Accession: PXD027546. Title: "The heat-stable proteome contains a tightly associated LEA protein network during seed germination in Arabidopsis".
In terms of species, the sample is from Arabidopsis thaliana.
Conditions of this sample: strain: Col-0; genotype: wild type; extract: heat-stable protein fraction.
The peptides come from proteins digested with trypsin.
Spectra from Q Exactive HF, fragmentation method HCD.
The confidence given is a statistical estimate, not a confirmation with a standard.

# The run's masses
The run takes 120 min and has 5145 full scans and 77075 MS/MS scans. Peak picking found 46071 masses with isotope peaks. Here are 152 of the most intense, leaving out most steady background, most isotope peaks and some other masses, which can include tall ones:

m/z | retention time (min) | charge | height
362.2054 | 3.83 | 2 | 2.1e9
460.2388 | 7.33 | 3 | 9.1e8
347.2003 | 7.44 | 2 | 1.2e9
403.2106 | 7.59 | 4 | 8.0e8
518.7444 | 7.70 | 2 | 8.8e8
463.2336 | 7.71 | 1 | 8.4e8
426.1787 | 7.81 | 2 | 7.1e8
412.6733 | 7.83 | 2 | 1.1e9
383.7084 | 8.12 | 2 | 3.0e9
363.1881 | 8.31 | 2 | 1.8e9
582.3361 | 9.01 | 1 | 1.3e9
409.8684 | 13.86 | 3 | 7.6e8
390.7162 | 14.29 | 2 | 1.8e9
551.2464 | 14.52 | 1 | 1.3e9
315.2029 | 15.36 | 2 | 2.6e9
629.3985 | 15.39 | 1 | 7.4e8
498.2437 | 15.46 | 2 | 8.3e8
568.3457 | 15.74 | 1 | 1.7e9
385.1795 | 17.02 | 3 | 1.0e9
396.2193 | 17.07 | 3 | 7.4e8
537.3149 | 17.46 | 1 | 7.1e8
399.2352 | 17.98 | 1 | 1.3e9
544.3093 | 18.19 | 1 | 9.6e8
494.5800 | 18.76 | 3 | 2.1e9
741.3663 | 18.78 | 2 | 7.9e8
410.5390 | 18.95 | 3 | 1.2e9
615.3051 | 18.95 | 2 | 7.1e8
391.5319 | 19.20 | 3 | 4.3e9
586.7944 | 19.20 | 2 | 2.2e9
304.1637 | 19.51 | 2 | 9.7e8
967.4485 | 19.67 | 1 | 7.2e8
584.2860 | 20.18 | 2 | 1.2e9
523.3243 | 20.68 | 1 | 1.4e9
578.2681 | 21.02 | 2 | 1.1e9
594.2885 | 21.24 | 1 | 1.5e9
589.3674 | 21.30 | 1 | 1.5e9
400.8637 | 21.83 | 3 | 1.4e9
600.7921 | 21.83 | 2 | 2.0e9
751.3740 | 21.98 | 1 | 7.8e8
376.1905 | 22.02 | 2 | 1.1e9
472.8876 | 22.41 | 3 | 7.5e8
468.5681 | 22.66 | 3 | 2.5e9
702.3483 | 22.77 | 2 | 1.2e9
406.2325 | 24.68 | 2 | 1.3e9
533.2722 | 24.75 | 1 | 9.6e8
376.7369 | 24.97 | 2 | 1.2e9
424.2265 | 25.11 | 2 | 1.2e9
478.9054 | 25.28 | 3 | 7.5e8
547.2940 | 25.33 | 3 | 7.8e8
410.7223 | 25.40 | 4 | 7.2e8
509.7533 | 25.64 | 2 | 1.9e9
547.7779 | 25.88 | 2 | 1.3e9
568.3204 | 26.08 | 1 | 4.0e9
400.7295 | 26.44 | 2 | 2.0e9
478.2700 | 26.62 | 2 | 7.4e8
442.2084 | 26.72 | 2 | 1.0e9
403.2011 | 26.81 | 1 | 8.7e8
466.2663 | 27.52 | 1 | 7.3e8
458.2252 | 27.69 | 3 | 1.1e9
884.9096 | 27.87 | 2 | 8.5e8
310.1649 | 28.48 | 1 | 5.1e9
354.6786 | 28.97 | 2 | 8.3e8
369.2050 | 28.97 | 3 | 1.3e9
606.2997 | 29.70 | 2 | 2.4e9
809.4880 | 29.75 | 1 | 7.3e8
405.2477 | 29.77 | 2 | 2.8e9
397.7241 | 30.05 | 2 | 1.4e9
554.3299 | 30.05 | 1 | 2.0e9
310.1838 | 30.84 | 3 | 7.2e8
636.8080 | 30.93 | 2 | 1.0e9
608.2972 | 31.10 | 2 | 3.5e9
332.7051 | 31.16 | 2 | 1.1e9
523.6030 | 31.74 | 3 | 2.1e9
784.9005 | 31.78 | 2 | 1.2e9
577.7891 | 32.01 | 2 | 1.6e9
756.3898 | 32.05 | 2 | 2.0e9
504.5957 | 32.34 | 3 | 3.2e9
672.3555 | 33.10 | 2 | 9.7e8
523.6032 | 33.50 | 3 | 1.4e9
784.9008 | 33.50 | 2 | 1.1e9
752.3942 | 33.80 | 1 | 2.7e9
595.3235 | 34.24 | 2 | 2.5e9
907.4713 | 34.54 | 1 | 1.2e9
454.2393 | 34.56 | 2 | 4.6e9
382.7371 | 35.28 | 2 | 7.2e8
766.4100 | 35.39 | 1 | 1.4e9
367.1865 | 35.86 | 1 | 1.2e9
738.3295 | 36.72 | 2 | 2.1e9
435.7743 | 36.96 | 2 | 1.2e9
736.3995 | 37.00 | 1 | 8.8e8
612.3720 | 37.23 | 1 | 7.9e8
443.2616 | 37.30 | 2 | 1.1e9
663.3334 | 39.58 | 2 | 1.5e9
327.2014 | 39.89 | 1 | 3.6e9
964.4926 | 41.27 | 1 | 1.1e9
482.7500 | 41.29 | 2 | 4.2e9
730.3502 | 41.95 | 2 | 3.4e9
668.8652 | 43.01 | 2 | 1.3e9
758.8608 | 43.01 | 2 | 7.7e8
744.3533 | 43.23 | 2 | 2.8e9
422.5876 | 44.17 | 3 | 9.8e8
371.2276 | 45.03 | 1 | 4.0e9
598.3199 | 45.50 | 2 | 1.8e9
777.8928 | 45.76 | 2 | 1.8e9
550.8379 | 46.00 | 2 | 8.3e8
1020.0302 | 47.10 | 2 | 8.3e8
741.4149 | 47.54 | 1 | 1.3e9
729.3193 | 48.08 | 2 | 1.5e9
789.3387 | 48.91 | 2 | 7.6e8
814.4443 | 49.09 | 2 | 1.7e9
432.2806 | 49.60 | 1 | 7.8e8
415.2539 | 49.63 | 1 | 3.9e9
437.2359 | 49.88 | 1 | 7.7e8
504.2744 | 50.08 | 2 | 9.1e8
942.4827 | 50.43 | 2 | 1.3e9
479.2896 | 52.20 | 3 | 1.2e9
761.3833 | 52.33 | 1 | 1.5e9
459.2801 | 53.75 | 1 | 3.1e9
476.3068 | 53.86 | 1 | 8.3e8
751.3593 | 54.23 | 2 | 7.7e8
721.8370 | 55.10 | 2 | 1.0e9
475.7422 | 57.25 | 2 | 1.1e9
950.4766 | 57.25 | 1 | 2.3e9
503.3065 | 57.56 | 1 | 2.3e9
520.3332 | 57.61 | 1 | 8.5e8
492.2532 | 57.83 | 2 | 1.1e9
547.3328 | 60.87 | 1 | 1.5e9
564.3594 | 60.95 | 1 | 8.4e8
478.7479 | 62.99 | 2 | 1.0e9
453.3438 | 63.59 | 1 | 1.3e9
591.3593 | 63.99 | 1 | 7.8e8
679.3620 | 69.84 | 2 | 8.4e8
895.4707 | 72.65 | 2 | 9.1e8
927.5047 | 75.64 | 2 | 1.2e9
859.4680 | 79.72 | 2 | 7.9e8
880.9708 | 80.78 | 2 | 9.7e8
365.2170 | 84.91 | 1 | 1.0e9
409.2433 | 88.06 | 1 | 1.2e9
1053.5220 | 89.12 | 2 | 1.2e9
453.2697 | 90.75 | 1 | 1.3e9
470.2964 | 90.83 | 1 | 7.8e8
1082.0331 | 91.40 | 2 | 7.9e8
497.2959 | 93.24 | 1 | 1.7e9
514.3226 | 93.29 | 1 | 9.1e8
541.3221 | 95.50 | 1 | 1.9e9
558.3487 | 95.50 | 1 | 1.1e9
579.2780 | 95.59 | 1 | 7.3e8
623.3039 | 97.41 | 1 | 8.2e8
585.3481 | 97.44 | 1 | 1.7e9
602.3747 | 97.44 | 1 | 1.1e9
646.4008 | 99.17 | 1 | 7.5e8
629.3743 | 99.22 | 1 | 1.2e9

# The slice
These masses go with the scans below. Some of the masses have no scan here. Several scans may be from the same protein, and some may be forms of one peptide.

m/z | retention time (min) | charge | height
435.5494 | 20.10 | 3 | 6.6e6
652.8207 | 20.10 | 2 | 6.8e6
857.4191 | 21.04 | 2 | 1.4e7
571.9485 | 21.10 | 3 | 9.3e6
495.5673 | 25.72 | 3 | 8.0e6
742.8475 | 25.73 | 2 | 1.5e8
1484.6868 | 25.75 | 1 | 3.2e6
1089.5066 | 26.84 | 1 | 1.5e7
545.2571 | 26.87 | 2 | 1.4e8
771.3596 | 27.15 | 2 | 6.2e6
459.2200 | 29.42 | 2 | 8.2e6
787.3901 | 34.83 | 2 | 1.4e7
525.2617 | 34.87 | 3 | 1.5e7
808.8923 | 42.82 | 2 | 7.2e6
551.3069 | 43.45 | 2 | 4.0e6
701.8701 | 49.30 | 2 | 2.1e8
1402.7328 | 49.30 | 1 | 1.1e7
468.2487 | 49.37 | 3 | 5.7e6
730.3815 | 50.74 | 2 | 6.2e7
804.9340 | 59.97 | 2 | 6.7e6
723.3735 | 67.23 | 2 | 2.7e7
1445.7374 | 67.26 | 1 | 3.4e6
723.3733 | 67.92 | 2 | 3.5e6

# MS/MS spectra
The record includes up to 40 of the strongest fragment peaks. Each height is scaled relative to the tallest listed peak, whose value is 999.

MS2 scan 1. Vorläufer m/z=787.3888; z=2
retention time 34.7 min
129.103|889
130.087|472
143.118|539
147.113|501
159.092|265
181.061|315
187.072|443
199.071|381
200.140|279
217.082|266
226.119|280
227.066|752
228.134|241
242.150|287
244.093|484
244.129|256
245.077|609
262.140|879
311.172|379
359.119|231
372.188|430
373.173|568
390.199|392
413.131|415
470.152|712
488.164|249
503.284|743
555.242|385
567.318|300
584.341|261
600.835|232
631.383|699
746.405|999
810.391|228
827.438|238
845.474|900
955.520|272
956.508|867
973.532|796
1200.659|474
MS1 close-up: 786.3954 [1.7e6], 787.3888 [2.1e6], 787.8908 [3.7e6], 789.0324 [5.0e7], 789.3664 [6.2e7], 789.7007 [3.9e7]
Likeliest peptide: EDEGGIQVDKLQDK (99%)
Explained peaks:
y1-H2O: 129.10
y1-NH3: 130.09
y1: 147.11
int(EG): 187.07
int(QV-CO): 200.14
a2: 217.08
b2-H2O: 227.07
int(QV): 228.13
int(IQ): 242.15
int(QD): 244.09
y2-H2O: 244.13
b2: 245.08
y2: 262.14
int(DEGG): 359.12
y3-H2O: 372.19
y3-NH3: 373.17
y3: 390.20
b4-H2O: 413.13
b5-H2O: 470.15
b5: 488.16
y4: 503.28
y11++: 600.84
y5: 631.38
y6: 746.41
y7: 845.47
y8-H2O: 955.52
y8-NH3: 956.51
y8: 973.53
y11: 1200.66

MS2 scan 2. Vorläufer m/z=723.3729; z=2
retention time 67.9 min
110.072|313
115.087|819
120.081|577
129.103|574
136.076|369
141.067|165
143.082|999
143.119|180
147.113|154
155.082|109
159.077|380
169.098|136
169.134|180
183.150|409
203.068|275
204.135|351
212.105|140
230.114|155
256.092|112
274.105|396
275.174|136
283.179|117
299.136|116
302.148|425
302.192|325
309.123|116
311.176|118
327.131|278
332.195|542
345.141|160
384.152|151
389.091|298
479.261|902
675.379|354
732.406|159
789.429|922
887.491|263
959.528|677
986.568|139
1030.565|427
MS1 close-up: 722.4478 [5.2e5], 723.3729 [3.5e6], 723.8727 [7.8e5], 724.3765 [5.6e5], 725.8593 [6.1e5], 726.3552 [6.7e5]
Likeliest peptide: [Carbamyl]-VSDAAGLGGPVFGAGK (80%)
Explained peaks:
a1: 115.09
imm. F: 120.08
y1-H2O: 129.10
b1: 143.08
y1: 147.11
int(GP): 155.08
int(SD): 203.07
y2: 204.14
b2-H2O: 212.11
b2: 230.11
int(SDA-H2O): 256.09
int(SDA): 274.11
y3: 275.17
b3-H2O: 327.13
y4: 332.20
b3: 345.14
y5: 479.26
y7: 675.38
y8: 732.41
y9: 789.43
y11: 959.53
y12: 1030.57

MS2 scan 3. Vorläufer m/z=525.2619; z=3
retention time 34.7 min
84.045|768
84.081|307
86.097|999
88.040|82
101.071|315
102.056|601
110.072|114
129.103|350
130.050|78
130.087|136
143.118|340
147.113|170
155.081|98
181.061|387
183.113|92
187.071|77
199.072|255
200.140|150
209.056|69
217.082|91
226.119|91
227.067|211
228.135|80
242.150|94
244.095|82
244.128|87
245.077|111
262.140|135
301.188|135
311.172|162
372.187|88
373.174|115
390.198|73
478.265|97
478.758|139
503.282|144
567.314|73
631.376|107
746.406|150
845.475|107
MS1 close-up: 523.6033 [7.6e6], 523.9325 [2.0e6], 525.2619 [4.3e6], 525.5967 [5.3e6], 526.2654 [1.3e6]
Same neutral mass as scan 1, in a different charge state and at about the same time. Recurring here: that scan's b2, y1, y2, y3, y4, y5, y6 and y7.
Likeliest peptide: EDEGGIQVDKLQDK (99%)
Explained peaks:
imm. E-H2O: 84.05
imm. K-NH3: 84.08
imm. L/I: 86.10
imm. D: 88.04
imm. Q: 101.07
a1: 102.06
y1-H2O: 129.10
y1-NH3: 130.09
y1: 147.11
int(EG): 187.07
int(QV-CO): 200.14
a2: 217.08
b2-H2O: 227.07
int(QV): 228.14
int(IQ): 242.15
int(QD): 244.10
y2-H2O: 244.13
b2: 245.08
y2: 262.14
y3-H2O: 372.19
y3-NH3: 373.17
y3: 390.20
y8-H2O++: 478.27
y8-NH3++: 478.76
y4: 503.28
y5: 631.38
y6: 746.41
y7: 845.48

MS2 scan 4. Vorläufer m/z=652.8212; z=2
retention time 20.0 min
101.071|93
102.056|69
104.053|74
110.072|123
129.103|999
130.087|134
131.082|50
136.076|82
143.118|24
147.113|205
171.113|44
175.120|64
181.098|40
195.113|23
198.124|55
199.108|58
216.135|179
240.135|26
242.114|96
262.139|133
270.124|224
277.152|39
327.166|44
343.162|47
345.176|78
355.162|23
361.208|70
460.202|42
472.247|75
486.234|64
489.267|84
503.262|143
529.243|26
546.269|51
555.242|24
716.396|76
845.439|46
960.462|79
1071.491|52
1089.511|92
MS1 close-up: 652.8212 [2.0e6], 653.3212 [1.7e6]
Likeliest peptide: SKEDEGGIQVDK (99%)
Explained peaks:
imm. Q: 101.07
imm. E: 102.06
y1-H2O: 129.10
y1-NH3: 130.09
y1: 147.11
b2-H2O: 198.12
b2-NH3: 199.11
b2: 216.14
y2: 262.14
b3-H2O: 327.17
int(QVD): 343.16
b3: 345.18
y3: 361.21
b4: 460.20
y4: 489.27
y7: 716.40
y8: 845.44
y9: 960.46
y10-H2O: 1071.49
y10: 1089.51

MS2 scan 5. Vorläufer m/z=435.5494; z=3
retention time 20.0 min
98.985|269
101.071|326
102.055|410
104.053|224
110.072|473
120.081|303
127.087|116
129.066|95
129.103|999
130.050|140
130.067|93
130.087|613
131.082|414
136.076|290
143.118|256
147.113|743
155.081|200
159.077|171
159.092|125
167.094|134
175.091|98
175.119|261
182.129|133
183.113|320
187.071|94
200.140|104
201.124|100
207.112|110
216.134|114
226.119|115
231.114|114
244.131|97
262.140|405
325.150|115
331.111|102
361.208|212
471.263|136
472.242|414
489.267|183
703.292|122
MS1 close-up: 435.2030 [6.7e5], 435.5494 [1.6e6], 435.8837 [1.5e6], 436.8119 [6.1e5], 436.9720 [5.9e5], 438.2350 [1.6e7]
The same neutral mass as scan 4, at another charge and at about the same time. Shared peaks include scan 4's b2, y1, y2, y3 and y4.
Likeliest peptide: SKEDEGGIQVDK (99%)
Explained peaks:
imm. Q: 101.07
imm. E: 102.06
y1-H2O: 129.10
y1-NH3: 130.09
y1: 147.11
b2: 216.13
y2-H2O: 244.13
y2: 262.14
y3: 361.21
y4-NH3: 472.24
y4: 489.27
b7: 703.29

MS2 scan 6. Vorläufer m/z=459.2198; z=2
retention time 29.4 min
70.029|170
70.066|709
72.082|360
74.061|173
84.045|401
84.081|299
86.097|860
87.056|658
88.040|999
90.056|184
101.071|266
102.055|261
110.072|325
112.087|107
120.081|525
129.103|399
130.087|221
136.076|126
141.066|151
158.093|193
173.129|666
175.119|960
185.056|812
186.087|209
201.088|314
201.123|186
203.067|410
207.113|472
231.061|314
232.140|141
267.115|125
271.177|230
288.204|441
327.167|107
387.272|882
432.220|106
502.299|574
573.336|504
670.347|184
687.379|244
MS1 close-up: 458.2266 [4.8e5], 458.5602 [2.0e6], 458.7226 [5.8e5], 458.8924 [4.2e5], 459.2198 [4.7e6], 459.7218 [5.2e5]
Likeliest peptide: DDNADVLR (99%)
Explained peaks:
imm. V: 72.08
imm. L/I: 86.10
imm. N: 87.06
a1: 88.04
imm. R-NH3: 112.09
y1-NH3: 158.09
y1: 175.12
int(NA): 186.09
a2: 203.07
b2: 231.06
y2-NH3: 271.18
y2: 288.20
y3: 387.27
y4: 502.30
y5: 573.34
y6-NH3: 670.35
y6: 687.38

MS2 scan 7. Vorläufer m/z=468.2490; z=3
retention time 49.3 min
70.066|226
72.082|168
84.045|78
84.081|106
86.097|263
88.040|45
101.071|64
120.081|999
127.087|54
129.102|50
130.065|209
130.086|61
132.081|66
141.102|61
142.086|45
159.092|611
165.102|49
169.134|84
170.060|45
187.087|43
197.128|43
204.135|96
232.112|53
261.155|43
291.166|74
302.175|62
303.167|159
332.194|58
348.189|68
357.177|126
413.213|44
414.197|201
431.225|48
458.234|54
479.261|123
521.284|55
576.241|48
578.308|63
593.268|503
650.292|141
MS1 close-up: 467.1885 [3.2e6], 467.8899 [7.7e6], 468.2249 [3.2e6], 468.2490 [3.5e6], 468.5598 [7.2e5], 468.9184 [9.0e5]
Likeliest peptide: VSDAAGLGGPVFGAGK (60%)
Explained peaks:
imm. P: 70.07
imm. V: 72.08
imm. K-NH3: 84.08
imm. L/I: 86.10
imm. D: 88.04
imm. F: 120.08
y1-H2O: 129.10
y1-NH3: 130.09
y2: 204.14
y4: 332.19
y5: 479.26

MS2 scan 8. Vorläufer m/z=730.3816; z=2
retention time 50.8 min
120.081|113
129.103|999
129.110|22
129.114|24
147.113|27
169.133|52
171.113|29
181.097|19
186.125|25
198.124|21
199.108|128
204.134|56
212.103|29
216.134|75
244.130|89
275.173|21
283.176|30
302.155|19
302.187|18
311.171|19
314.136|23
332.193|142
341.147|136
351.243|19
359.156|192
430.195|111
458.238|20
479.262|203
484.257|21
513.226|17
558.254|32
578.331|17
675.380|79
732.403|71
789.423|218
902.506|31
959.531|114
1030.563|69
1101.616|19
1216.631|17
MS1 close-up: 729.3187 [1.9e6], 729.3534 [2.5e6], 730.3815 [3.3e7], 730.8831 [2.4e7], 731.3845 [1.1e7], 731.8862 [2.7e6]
Likeliest peptide: [Carbamidomethyl]-VSDAAGLGGPVFGAGK (70%)
Explained peaks:
imm. F: 120.08
a1: 129.10
y1: 147.11
int(GL): 171.11
y2-H2O: 186.13
y2: 204.13
int(GGP): 212.10
a2: 216.13
b2: 244.13
y3: 275.17
int(GGPV): 311.17
y4: 332.19
b3-H2O: 341.15
b3: 359.16
b4: 430.20
y5: 479.26
b6: 558.25
y6: 578.33
y7: 675.38
y8: 732.40
y9: 789.42
y10: 902.51
y11: 959.53
y12: 1030.56
y13: 1101.62
y14: 1216.63

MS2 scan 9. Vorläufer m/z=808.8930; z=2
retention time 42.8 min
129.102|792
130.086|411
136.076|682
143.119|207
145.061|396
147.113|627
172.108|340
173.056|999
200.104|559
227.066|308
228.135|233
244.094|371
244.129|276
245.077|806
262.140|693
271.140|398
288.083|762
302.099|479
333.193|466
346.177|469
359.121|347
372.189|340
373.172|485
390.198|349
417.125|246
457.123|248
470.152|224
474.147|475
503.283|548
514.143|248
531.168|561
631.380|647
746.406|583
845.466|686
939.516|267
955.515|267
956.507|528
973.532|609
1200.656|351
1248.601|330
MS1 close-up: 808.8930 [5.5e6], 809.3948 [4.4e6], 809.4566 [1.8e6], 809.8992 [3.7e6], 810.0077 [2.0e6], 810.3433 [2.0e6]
Against scan 3, the neutral mass is about 43.01 Da heavier. Recurring here: scan 3's y1, y2, y3, y4, y5, y6 and y7. Shifted by that mass: scan 3's b2 to 288.08.
Likeliest peptide: [Carbamyl]-EDEGGIQVDKLQDK (90%)
Explained peaks:
y1-H2O: 129.10
y1-NH3: 130.09
a1: 145.06
y1: 147.11
b1: 173.06
int(DE-H2O): 227.07
int(QV): 228.14
int(QD): 244.09
y2-H2O: 244.13
int(DE): 245.08
y2: 262.14
b2: 288.08
int(DEG): 302.10
int(DEGG): 359.12
y3-H2O: 372.19
y3-NH3: 373.17
y3: 390.20
b3: 417.13
b4: 474.15
y4: 503.28
b5: 531.17
y5: 631.38
y6: 746.41
y7: 845.47
y8-H2O: 955.52
y8-NH3: 956.51
y8: 973.53
y11: 1200.66

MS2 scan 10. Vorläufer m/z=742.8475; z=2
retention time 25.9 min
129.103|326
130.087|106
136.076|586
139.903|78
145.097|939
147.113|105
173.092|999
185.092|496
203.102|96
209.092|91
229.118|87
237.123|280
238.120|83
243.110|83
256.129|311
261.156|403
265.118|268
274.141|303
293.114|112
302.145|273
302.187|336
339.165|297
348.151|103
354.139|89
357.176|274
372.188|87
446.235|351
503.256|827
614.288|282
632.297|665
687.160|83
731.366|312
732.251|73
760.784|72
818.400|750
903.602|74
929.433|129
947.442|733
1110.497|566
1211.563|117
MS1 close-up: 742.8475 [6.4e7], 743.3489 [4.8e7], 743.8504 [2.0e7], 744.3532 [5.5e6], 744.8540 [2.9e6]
Likeliest peptide: TATTYESVEGGQNK (99%)
Explained peaks:
y1-H2O: 129.10
y1-NH3: 130.09
imm. Y: 136.08
a2: 145.10
y1: 147.11
b2: 173.09
int(TT-H2O): 185.09
int(TT): 203.10
int(VE): 229.12
int(TY-CO): 237.12
int(QN): 243.11
b3-H2O: 256.13
y2: 261.16
int(TY): 265.12
b3: 274.14
int(YE): 293.11
b4-H2O: 357.18
y3-NH3: 372.19
y4: 446.24
y5: 503.26
y6-H2O: 614.29
y6: 632.30
y7: 731.37
y8: 818.40
y9-H2O: 929.43
y9: 947.44
y10: 1110.50
y11: 1211.56

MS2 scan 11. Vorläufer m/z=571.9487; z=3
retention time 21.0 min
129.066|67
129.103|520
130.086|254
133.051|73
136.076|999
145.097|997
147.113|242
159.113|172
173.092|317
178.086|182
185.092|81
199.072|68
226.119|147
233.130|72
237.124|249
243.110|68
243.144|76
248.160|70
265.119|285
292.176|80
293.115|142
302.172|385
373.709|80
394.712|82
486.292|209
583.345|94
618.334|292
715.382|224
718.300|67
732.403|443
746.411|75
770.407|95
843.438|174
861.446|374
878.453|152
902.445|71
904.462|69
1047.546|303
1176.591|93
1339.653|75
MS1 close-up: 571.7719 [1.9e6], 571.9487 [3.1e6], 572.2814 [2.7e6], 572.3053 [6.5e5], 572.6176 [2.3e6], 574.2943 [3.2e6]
Against scan 10, this peptide measures about 229.14 Da heavier. Shared peaks include that scan's b2 and y1. Moved by the same mass: that scan's y5 to 732.40 (y7 here), y6 to 861.45 (y8 here), y8 to 1047.55 (y10 here), y9 to 1176.59 (y11 here), y10 to 1339.65 (y12 here).
Likeliest peptide: TATTYESVEGGQNKTK (99%)
Explained peaks:
y1-H2O: 129.10
y1-NH3: 130.09
imm. Y: 136.08
a2: 145.10
y1: 147.11
b2: 173.09
int(TY-CO): 237.12
int(QN): 243.11
int(NK): 243.14
y2: 248.16
int(TY): 265.12
int(YE): 293.12
y7-NH3: 715.38
y7: 732.40
y8-H2O: 843.44
y8: 861.45
y10: 1047.55
y11: 1176.59
y12: 1339.65

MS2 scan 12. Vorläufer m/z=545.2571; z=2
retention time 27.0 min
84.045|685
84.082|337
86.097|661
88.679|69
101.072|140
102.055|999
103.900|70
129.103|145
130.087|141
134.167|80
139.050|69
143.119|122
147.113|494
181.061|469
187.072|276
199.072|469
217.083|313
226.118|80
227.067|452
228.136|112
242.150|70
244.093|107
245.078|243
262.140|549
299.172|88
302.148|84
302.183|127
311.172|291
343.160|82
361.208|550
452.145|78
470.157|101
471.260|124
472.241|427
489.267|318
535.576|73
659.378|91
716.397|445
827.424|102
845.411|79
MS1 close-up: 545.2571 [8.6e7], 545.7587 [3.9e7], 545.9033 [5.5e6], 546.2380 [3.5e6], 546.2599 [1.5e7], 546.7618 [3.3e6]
Against scan 5, the neutral mass is about 215.13 Da lighter. Shared peaks include scan 5's y1, y2, y3 and y4.
Likeliest peptide: EDEGGIQVDK (99%)
Explained peaks:
imm. E-H2O: 84.05
imm. K-NH3: 84.08
imm. L/I: 86.10
imm. Q: 101.07
a1: 102.06
y1-H2O: 129.10
y1-NH3: 130.09
y1: 147.11
int(EG): 187.07
a2: 217.08
b2-H2O: 227.07
int(QV): 228.14
int(IQ): 242.15
int(EGG): 244.09
b2: 245.08
y2: 262.14
int(GIQ): 299.17
int(QVD): 343.16
y3: 361.21
b5-H2O: 470.16
y4-H2O: 471.26
y4-NH3: 472.24
y4: 489.27
y6: 659.38
y7: 716.40
y8-H2O: 827.42

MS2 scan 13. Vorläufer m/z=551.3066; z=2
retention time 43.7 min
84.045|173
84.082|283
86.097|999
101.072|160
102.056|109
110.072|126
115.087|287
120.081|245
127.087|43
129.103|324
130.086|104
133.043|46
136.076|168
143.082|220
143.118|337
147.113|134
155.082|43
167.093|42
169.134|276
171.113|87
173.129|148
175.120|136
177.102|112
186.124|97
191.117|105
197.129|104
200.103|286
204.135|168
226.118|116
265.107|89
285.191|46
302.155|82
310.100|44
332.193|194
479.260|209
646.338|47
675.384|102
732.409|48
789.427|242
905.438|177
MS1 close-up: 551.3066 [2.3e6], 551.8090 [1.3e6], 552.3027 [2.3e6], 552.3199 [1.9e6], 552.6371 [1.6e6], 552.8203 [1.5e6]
Likeliest peptide: AAGLGGPVFGAGK (99%)
Explained peaks:
imm. K-NH3: 84.08
imm. L/I: 86.10
a2: 115.09
imm. F: 120.08
int(GP-CO): 127.09
y1-H2O: 129.10
y1-NH3: 130.09
b2: 143.08
int(GL-CO): 143.12
y1: 147.11
int(GP): 155.08
int(PV-CO): 169.13
int(GL): 171.11
y2-H2O: 186.12
int(PV): 197.13
b3: 200.10
y2: 204.14
y4: 332.19
y5: 479.26
y7: 675.38
y8: 732.41
y9: 789.43

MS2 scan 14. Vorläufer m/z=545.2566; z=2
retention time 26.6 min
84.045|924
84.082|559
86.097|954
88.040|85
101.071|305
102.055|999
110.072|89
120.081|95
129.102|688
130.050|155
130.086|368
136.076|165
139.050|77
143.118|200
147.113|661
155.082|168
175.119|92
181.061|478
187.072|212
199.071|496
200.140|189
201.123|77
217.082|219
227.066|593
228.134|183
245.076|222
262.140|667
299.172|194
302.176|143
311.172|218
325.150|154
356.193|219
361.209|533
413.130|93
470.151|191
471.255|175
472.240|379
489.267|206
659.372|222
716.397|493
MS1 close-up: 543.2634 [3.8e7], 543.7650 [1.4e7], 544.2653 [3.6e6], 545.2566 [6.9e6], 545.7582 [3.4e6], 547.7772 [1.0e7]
Same precursor as scan 12 and at about the same time. Recurring here: that scan's b2, y1, y2, y3, y4, y6 and y7.
Likeliest peptide: EDEGGIQVDK (99%)
Explained peaks:
imm. E-H2O: 84.05
imm. K-NH3: 84.08
imm. L/I: 86.10
imm. D: 88.04
imm. Q: 101.07
a1: 102.06
y1-H2O: 129.10
y1-NH3: 130.09
y1: 147.11
int(EG): 187.07
int(QV-CO): 200.14
a2: 217.08
b2-H2O: 227.07
int(QV): 228.13
b2: 245.08
y2: 262.14
int(GIQ): 299.17
int(GGIQ): 356.19
y3: 361.21
b4-H2O: 413.13
b5-H2O: 470.15
y4-H2O: 471.26
y4-NH3: 472.24
y4: 489.27
y6: 659.37
y7: 716.40

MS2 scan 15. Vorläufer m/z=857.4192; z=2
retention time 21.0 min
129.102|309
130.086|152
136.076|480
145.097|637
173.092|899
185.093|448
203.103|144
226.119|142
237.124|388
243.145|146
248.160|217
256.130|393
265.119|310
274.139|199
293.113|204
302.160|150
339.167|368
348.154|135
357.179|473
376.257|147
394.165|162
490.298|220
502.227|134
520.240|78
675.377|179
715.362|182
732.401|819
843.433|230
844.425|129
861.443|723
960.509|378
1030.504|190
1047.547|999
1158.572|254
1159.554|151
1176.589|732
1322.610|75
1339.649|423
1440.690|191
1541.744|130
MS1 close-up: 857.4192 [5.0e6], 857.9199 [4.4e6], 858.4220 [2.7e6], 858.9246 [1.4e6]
The same neutral mass as scan 11, at another charge and at about the same time. Recurring here: scan 11's b2, y2, y7, y8, y10, y11 and y12.
Likeliest peptide: TATTYESVEGGQNKTK (99%)
Explained peaks:
y1-H2O: 129.10
y1-NH3: 130.09
imm. Y: 136.08
a2: 145.10
b2: 173.09
int(TT-H2O): 185.09
int(TT): 203.10
int(TY-CO): 237.12
int(NK): 243.15
y2: 248.16
b3-H2O: 256.13
int(TY): 265.12
b3: 274.14
int(YE): 293.11
b4-H2O: 357.18
y3: 376.26
y4: 490.30
b5-H2O: 520.24
y6: 675.38
y7: 732.40
y8-H2O: 843.43
y8-NH3: 844.43
y8: 861.44
y9: 960.51
y10: 1047.55
y11-H2O: 1158.57
y11-NH3: 1159.55
y11: 1176.59
y12-NH3: 1322.61
y12: 1339.65
y13: 1440.69
y14: 1541.74

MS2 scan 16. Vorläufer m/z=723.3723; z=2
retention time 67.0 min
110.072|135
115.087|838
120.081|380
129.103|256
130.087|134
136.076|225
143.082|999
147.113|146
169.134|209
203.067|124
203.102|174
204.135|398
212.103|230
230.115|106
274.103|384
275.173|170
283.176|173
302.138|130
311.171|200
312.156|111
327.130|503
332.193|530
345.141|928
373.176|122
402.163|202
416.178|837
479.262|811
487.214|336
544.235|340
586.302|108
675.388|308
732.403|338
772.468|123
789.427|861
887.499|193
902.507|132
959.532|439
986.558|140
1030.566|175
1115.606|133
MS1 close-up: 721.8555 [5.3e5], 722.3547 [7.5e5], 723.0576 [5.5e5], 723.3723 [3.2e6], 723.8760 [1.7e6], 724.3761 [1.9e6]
Relative to scan 13, the neutral mass is about 344.13 Da heavier. The peaks in common include that scan's y1, y2, y4, y5, y7, y8 and y9. Shifted by that mass: scan 13's b2 to 487.21 (b5 here), b3 to 544.24 (b6 here).
Likeliest peptide: [Carbamyl]-VSDAAGLGGPVFGAGK (90%)
Explained peaks:
a1: 115.09
imm. F: 120.08
y1-H2O: 129.10
y1-NH3: 130.09
b1: 143.08
y1: 147.11
int(SD): 203.07
y2: 204.14
b2-H2O: 212.10
b2: 230.12
int(SDA): 274.10
y3: 275.17
int(GGPV): 311.17
b3-H2O: 327.13
y4: 332.19
b3: 345.14
b4: 416.18
y5: 479.26
b5: 487.21
b6: 544.24
y7: 675.39
y8: 732.40
y9: 789.43
y10: 902.51
y11: 959.53
y12: 1030.57

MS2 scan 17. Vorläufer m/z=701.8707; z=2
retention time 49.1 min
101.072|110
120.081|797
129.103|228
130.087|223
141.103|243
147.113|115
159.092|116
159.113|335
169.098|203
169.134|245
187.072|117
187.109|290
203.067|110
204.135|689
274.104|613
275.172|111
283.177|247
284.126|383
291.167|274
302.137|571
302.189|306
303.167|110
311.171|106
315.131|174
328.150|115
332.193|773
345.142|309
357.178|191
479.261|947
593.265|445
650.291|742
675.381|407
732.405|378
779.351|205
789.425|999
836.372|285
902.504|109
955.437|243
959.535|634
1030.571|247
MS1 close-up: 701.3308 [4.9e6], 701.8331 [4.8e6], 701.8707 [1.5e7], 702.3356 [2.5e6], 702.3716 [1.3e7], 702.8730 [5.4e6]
Against scan 16, this peptide measures about 43.00 Da lighter. Recurring here: that scan's y4, y5, y7, y8, y9, y10, y11 and y12. Moved by the same mass: scan 16's b2 to 187.11, b3 to 302.14.
Likeliest peptide: VSDAAGLGGPVFGAGK (99%)
Explained peaks:
imm. F: 120.08
y1-H2O: 129.10
y1-NH3: 130.09
y1: 147.11
a2: 159.11
b2-H2O: 169.10
int(DA): 187.07
b2: 187.11
int(SD): 203.07
y2: 204.14
int(SDA): 274.10
y3: 275.17
b3-H2O: 284.13
b3: 302.14
int(GGPV): 311.17
int(DAAG): 315.13
y4: 332.19
int(SDAA): 345.14
y5: 479.26
y7: 675.38
y8: 732.41
y9: 789.43
y10: 902.50
y11: 959.54
y12: 1030.57

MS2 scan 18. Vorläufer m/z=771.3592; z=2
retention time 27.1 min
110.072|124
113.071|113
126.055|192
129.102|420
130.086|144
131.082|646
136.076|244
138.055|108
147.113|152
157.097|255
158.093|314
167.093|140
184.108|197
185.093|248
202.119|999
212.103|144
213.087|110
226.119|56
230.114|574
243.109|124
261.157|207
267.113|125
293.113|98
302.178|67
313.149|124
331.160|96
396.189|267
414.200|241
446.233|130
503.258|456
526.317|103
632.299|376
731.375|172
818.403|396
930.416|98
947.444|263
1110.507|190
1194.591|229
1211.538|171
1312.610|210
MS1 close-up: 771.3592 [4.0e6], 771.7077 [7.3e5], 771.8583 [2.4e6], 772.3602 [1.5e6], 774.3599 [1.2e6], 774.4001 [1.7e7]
Relative to scan 10, the neutral mass is about 57.02 Da heavier. Shared peaks include scan 10's y4, y5, y6, y7, y8, y9, y10 and y11. Shifted by that mass: that scan's b2 to 230.11, b3 to 331.16.
Likeliest peptide: [Carbamidomethyl]-TATTYESVEGGQNK (60%)
Explained peaks:
y1-H2O: 129.10
y1-NH3: 130.09
a1: 131.08
imm. Y: 136.08
y1: 147.11
a2: 202.12
b2-H2O: 212.10
b2: 230.11
int(QN): 243.11
y2: 261.16
int(YE): 293.11
b3-H2O: 313.15
b3: 331.16
b4-H2O: 414.20
y4: 446.23
y5: 503.26
y6: 632.30
y7: 731.38
y8: 818.40
y9-NH3: 930.42
y9: 947.44
y10: 1110.51
y11: 1211.54
y12: 1312.61

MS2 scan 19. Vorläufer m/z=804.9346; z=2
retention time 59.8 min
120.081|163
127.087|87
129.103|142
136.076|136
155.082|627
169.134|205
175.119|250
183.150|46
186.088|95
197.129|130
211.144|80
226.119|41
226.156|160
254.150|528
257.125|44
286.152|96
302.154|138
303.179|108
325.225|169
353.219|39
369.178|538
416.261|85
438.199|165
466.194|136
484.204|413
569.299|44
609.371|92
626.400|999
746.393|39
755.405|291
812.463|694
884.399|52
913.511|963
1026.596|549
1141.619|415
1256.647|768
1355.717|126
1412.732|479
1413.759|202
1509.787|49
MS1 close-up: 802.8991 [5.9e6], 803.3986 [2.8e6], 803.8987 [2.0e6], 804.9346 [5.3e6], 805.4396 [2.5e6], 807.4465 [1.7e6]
Likeliest peptide: VPGVDDLTGEPLIQR (99%)
Explained peaks:
int(PG-CO): 127.09
int(PG): 155.08
a2: 169.13
y1: 175.12
int(PL-CO): 183.15
b2: 197.13
int(PL): 211.14
a3: 226.16
b3: 254.15
y2-NH3: 286.15
y2: 303.18
a4: 325.23
b4: 353.22
int(PGVD): 369.18
y3: 416.26
int(PGVDD): 484.20
y5-NH3: 609.37
y5: 626.40
y14-H2O++: 746.39
y14++: 755.41
y7: 812.46
y8: 913.51
y9: 1026.60
y10: 1141.62
y11: 1256.65
y12: 1355.72
y13: 1412.73
y14: 1509.79

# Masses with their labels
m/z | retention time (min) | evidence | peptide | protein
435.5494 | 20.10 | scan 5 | SKEDEGGIQVDK | hypothetical protein (A0A654EUY9)
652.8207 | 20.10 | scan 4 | SKEDEGGIQVDK | hypothetical protein (A0A654EUY9)
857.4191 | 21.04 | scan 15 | TATTYESVEGGQNKTK | hypothetical protein (A0A654EUY9)
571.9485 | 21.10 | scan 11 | TATTYESVEGGQNKTK | hypothetical protein (A0A654EUY9)
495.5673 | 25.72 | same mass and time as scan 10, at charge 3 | TATTYESVEGGQNK | hypothetical protein (A0A654EUY9)
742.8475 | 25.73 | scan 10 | TATTYESVEGGQNK | hypothetical protein (A0A654EUY9)
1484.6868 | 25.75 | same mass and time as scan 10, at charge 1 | TATTYESVEGGQNK | hypothetical protein (A0A654EUY9)
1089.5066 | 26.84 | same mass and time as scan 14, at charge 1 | EDEGGIQVDK | hypothetical protein (A0A654EUY9)
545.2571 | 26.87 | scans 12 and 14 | EDEGGIQVDK | hypothetical protein (A0A654EUY9)
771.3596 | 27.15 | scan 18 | [Carbamidomethyl]-TATTYESVEGGQNK (uncertain) | hypothetical protein (A0A654EUY9), if the peptide is right
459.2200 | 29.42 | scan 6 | DDNADVLR | ADK2
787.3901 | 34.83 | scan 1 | EDEGGIQVDKLQDK | hypothetical protein (A0A654EUY9)
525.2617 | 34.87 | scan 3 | EDEGGIQVDKLQDK | hypothetical protein (A0A654EUY9)
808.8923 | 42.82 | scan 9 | [Carbamyl]-EDEGGIQVDKLQDK | hypothetical protein (A0A654EUY9)
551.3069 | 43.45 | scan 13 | AAGLGGPVFGAGK | hypothetical protein (A0A654EUY9)
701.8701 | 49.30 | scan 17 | VSDAAGLGGPVFGAGK | hypothetical protein (A0A654EUY9)
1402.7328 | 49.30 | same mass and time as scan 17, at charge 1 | VSDAAGLGGPVFGAGK | hypothetical protein (A0A654EUY9)
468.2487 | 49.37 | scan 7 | VSDAAGLGGPVFGAGK (uncertain) | hypothetical protein (A0A654EUY9), if the peptide is right
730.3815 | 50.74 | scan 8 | [Carbamidomethyl]-VSDAAGLGGPVFGAGK (uncertain) | hypothetical protein (A0A654EUY9), if the peptide is right
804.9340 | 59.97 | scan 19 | VPGVDDLTGEPLIQR | ADK2
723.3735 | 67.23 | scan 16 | [Carbamyl]-VSDAAGLGGPVFGAGK | hypothetical protein (A0A654EUY9)
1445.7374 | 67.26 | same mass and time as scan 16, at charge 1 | [Carbamyl]-VSDAAGLGGPVFGAGK | hypothetical protein (A0A654EUY9)
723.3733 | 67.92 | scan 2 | [Carbamyl]-VSDAAGLGGPVFGAGK (uncertain) | hypothetical protein (A0A654EUY9), if the peptide is right

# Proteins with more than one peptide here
- Scans 1, 3, 4, 5, 9, 10, 11, 12, 13, 14, 15, 16 and 17: 7 peptides of hypothetical protein (At2g21820, A0A654EUY9). These scans cover residues 14-29 and 34-65 of its 78 residues. Scans 2, 7, 8 and 18 may belong here too.
- Scans 6 and 19: 2 peptides of Adenylate kinase 3 (ADK2, Q9FK35). These scans cover residues 180-194 and 196-203 of its 248 residues.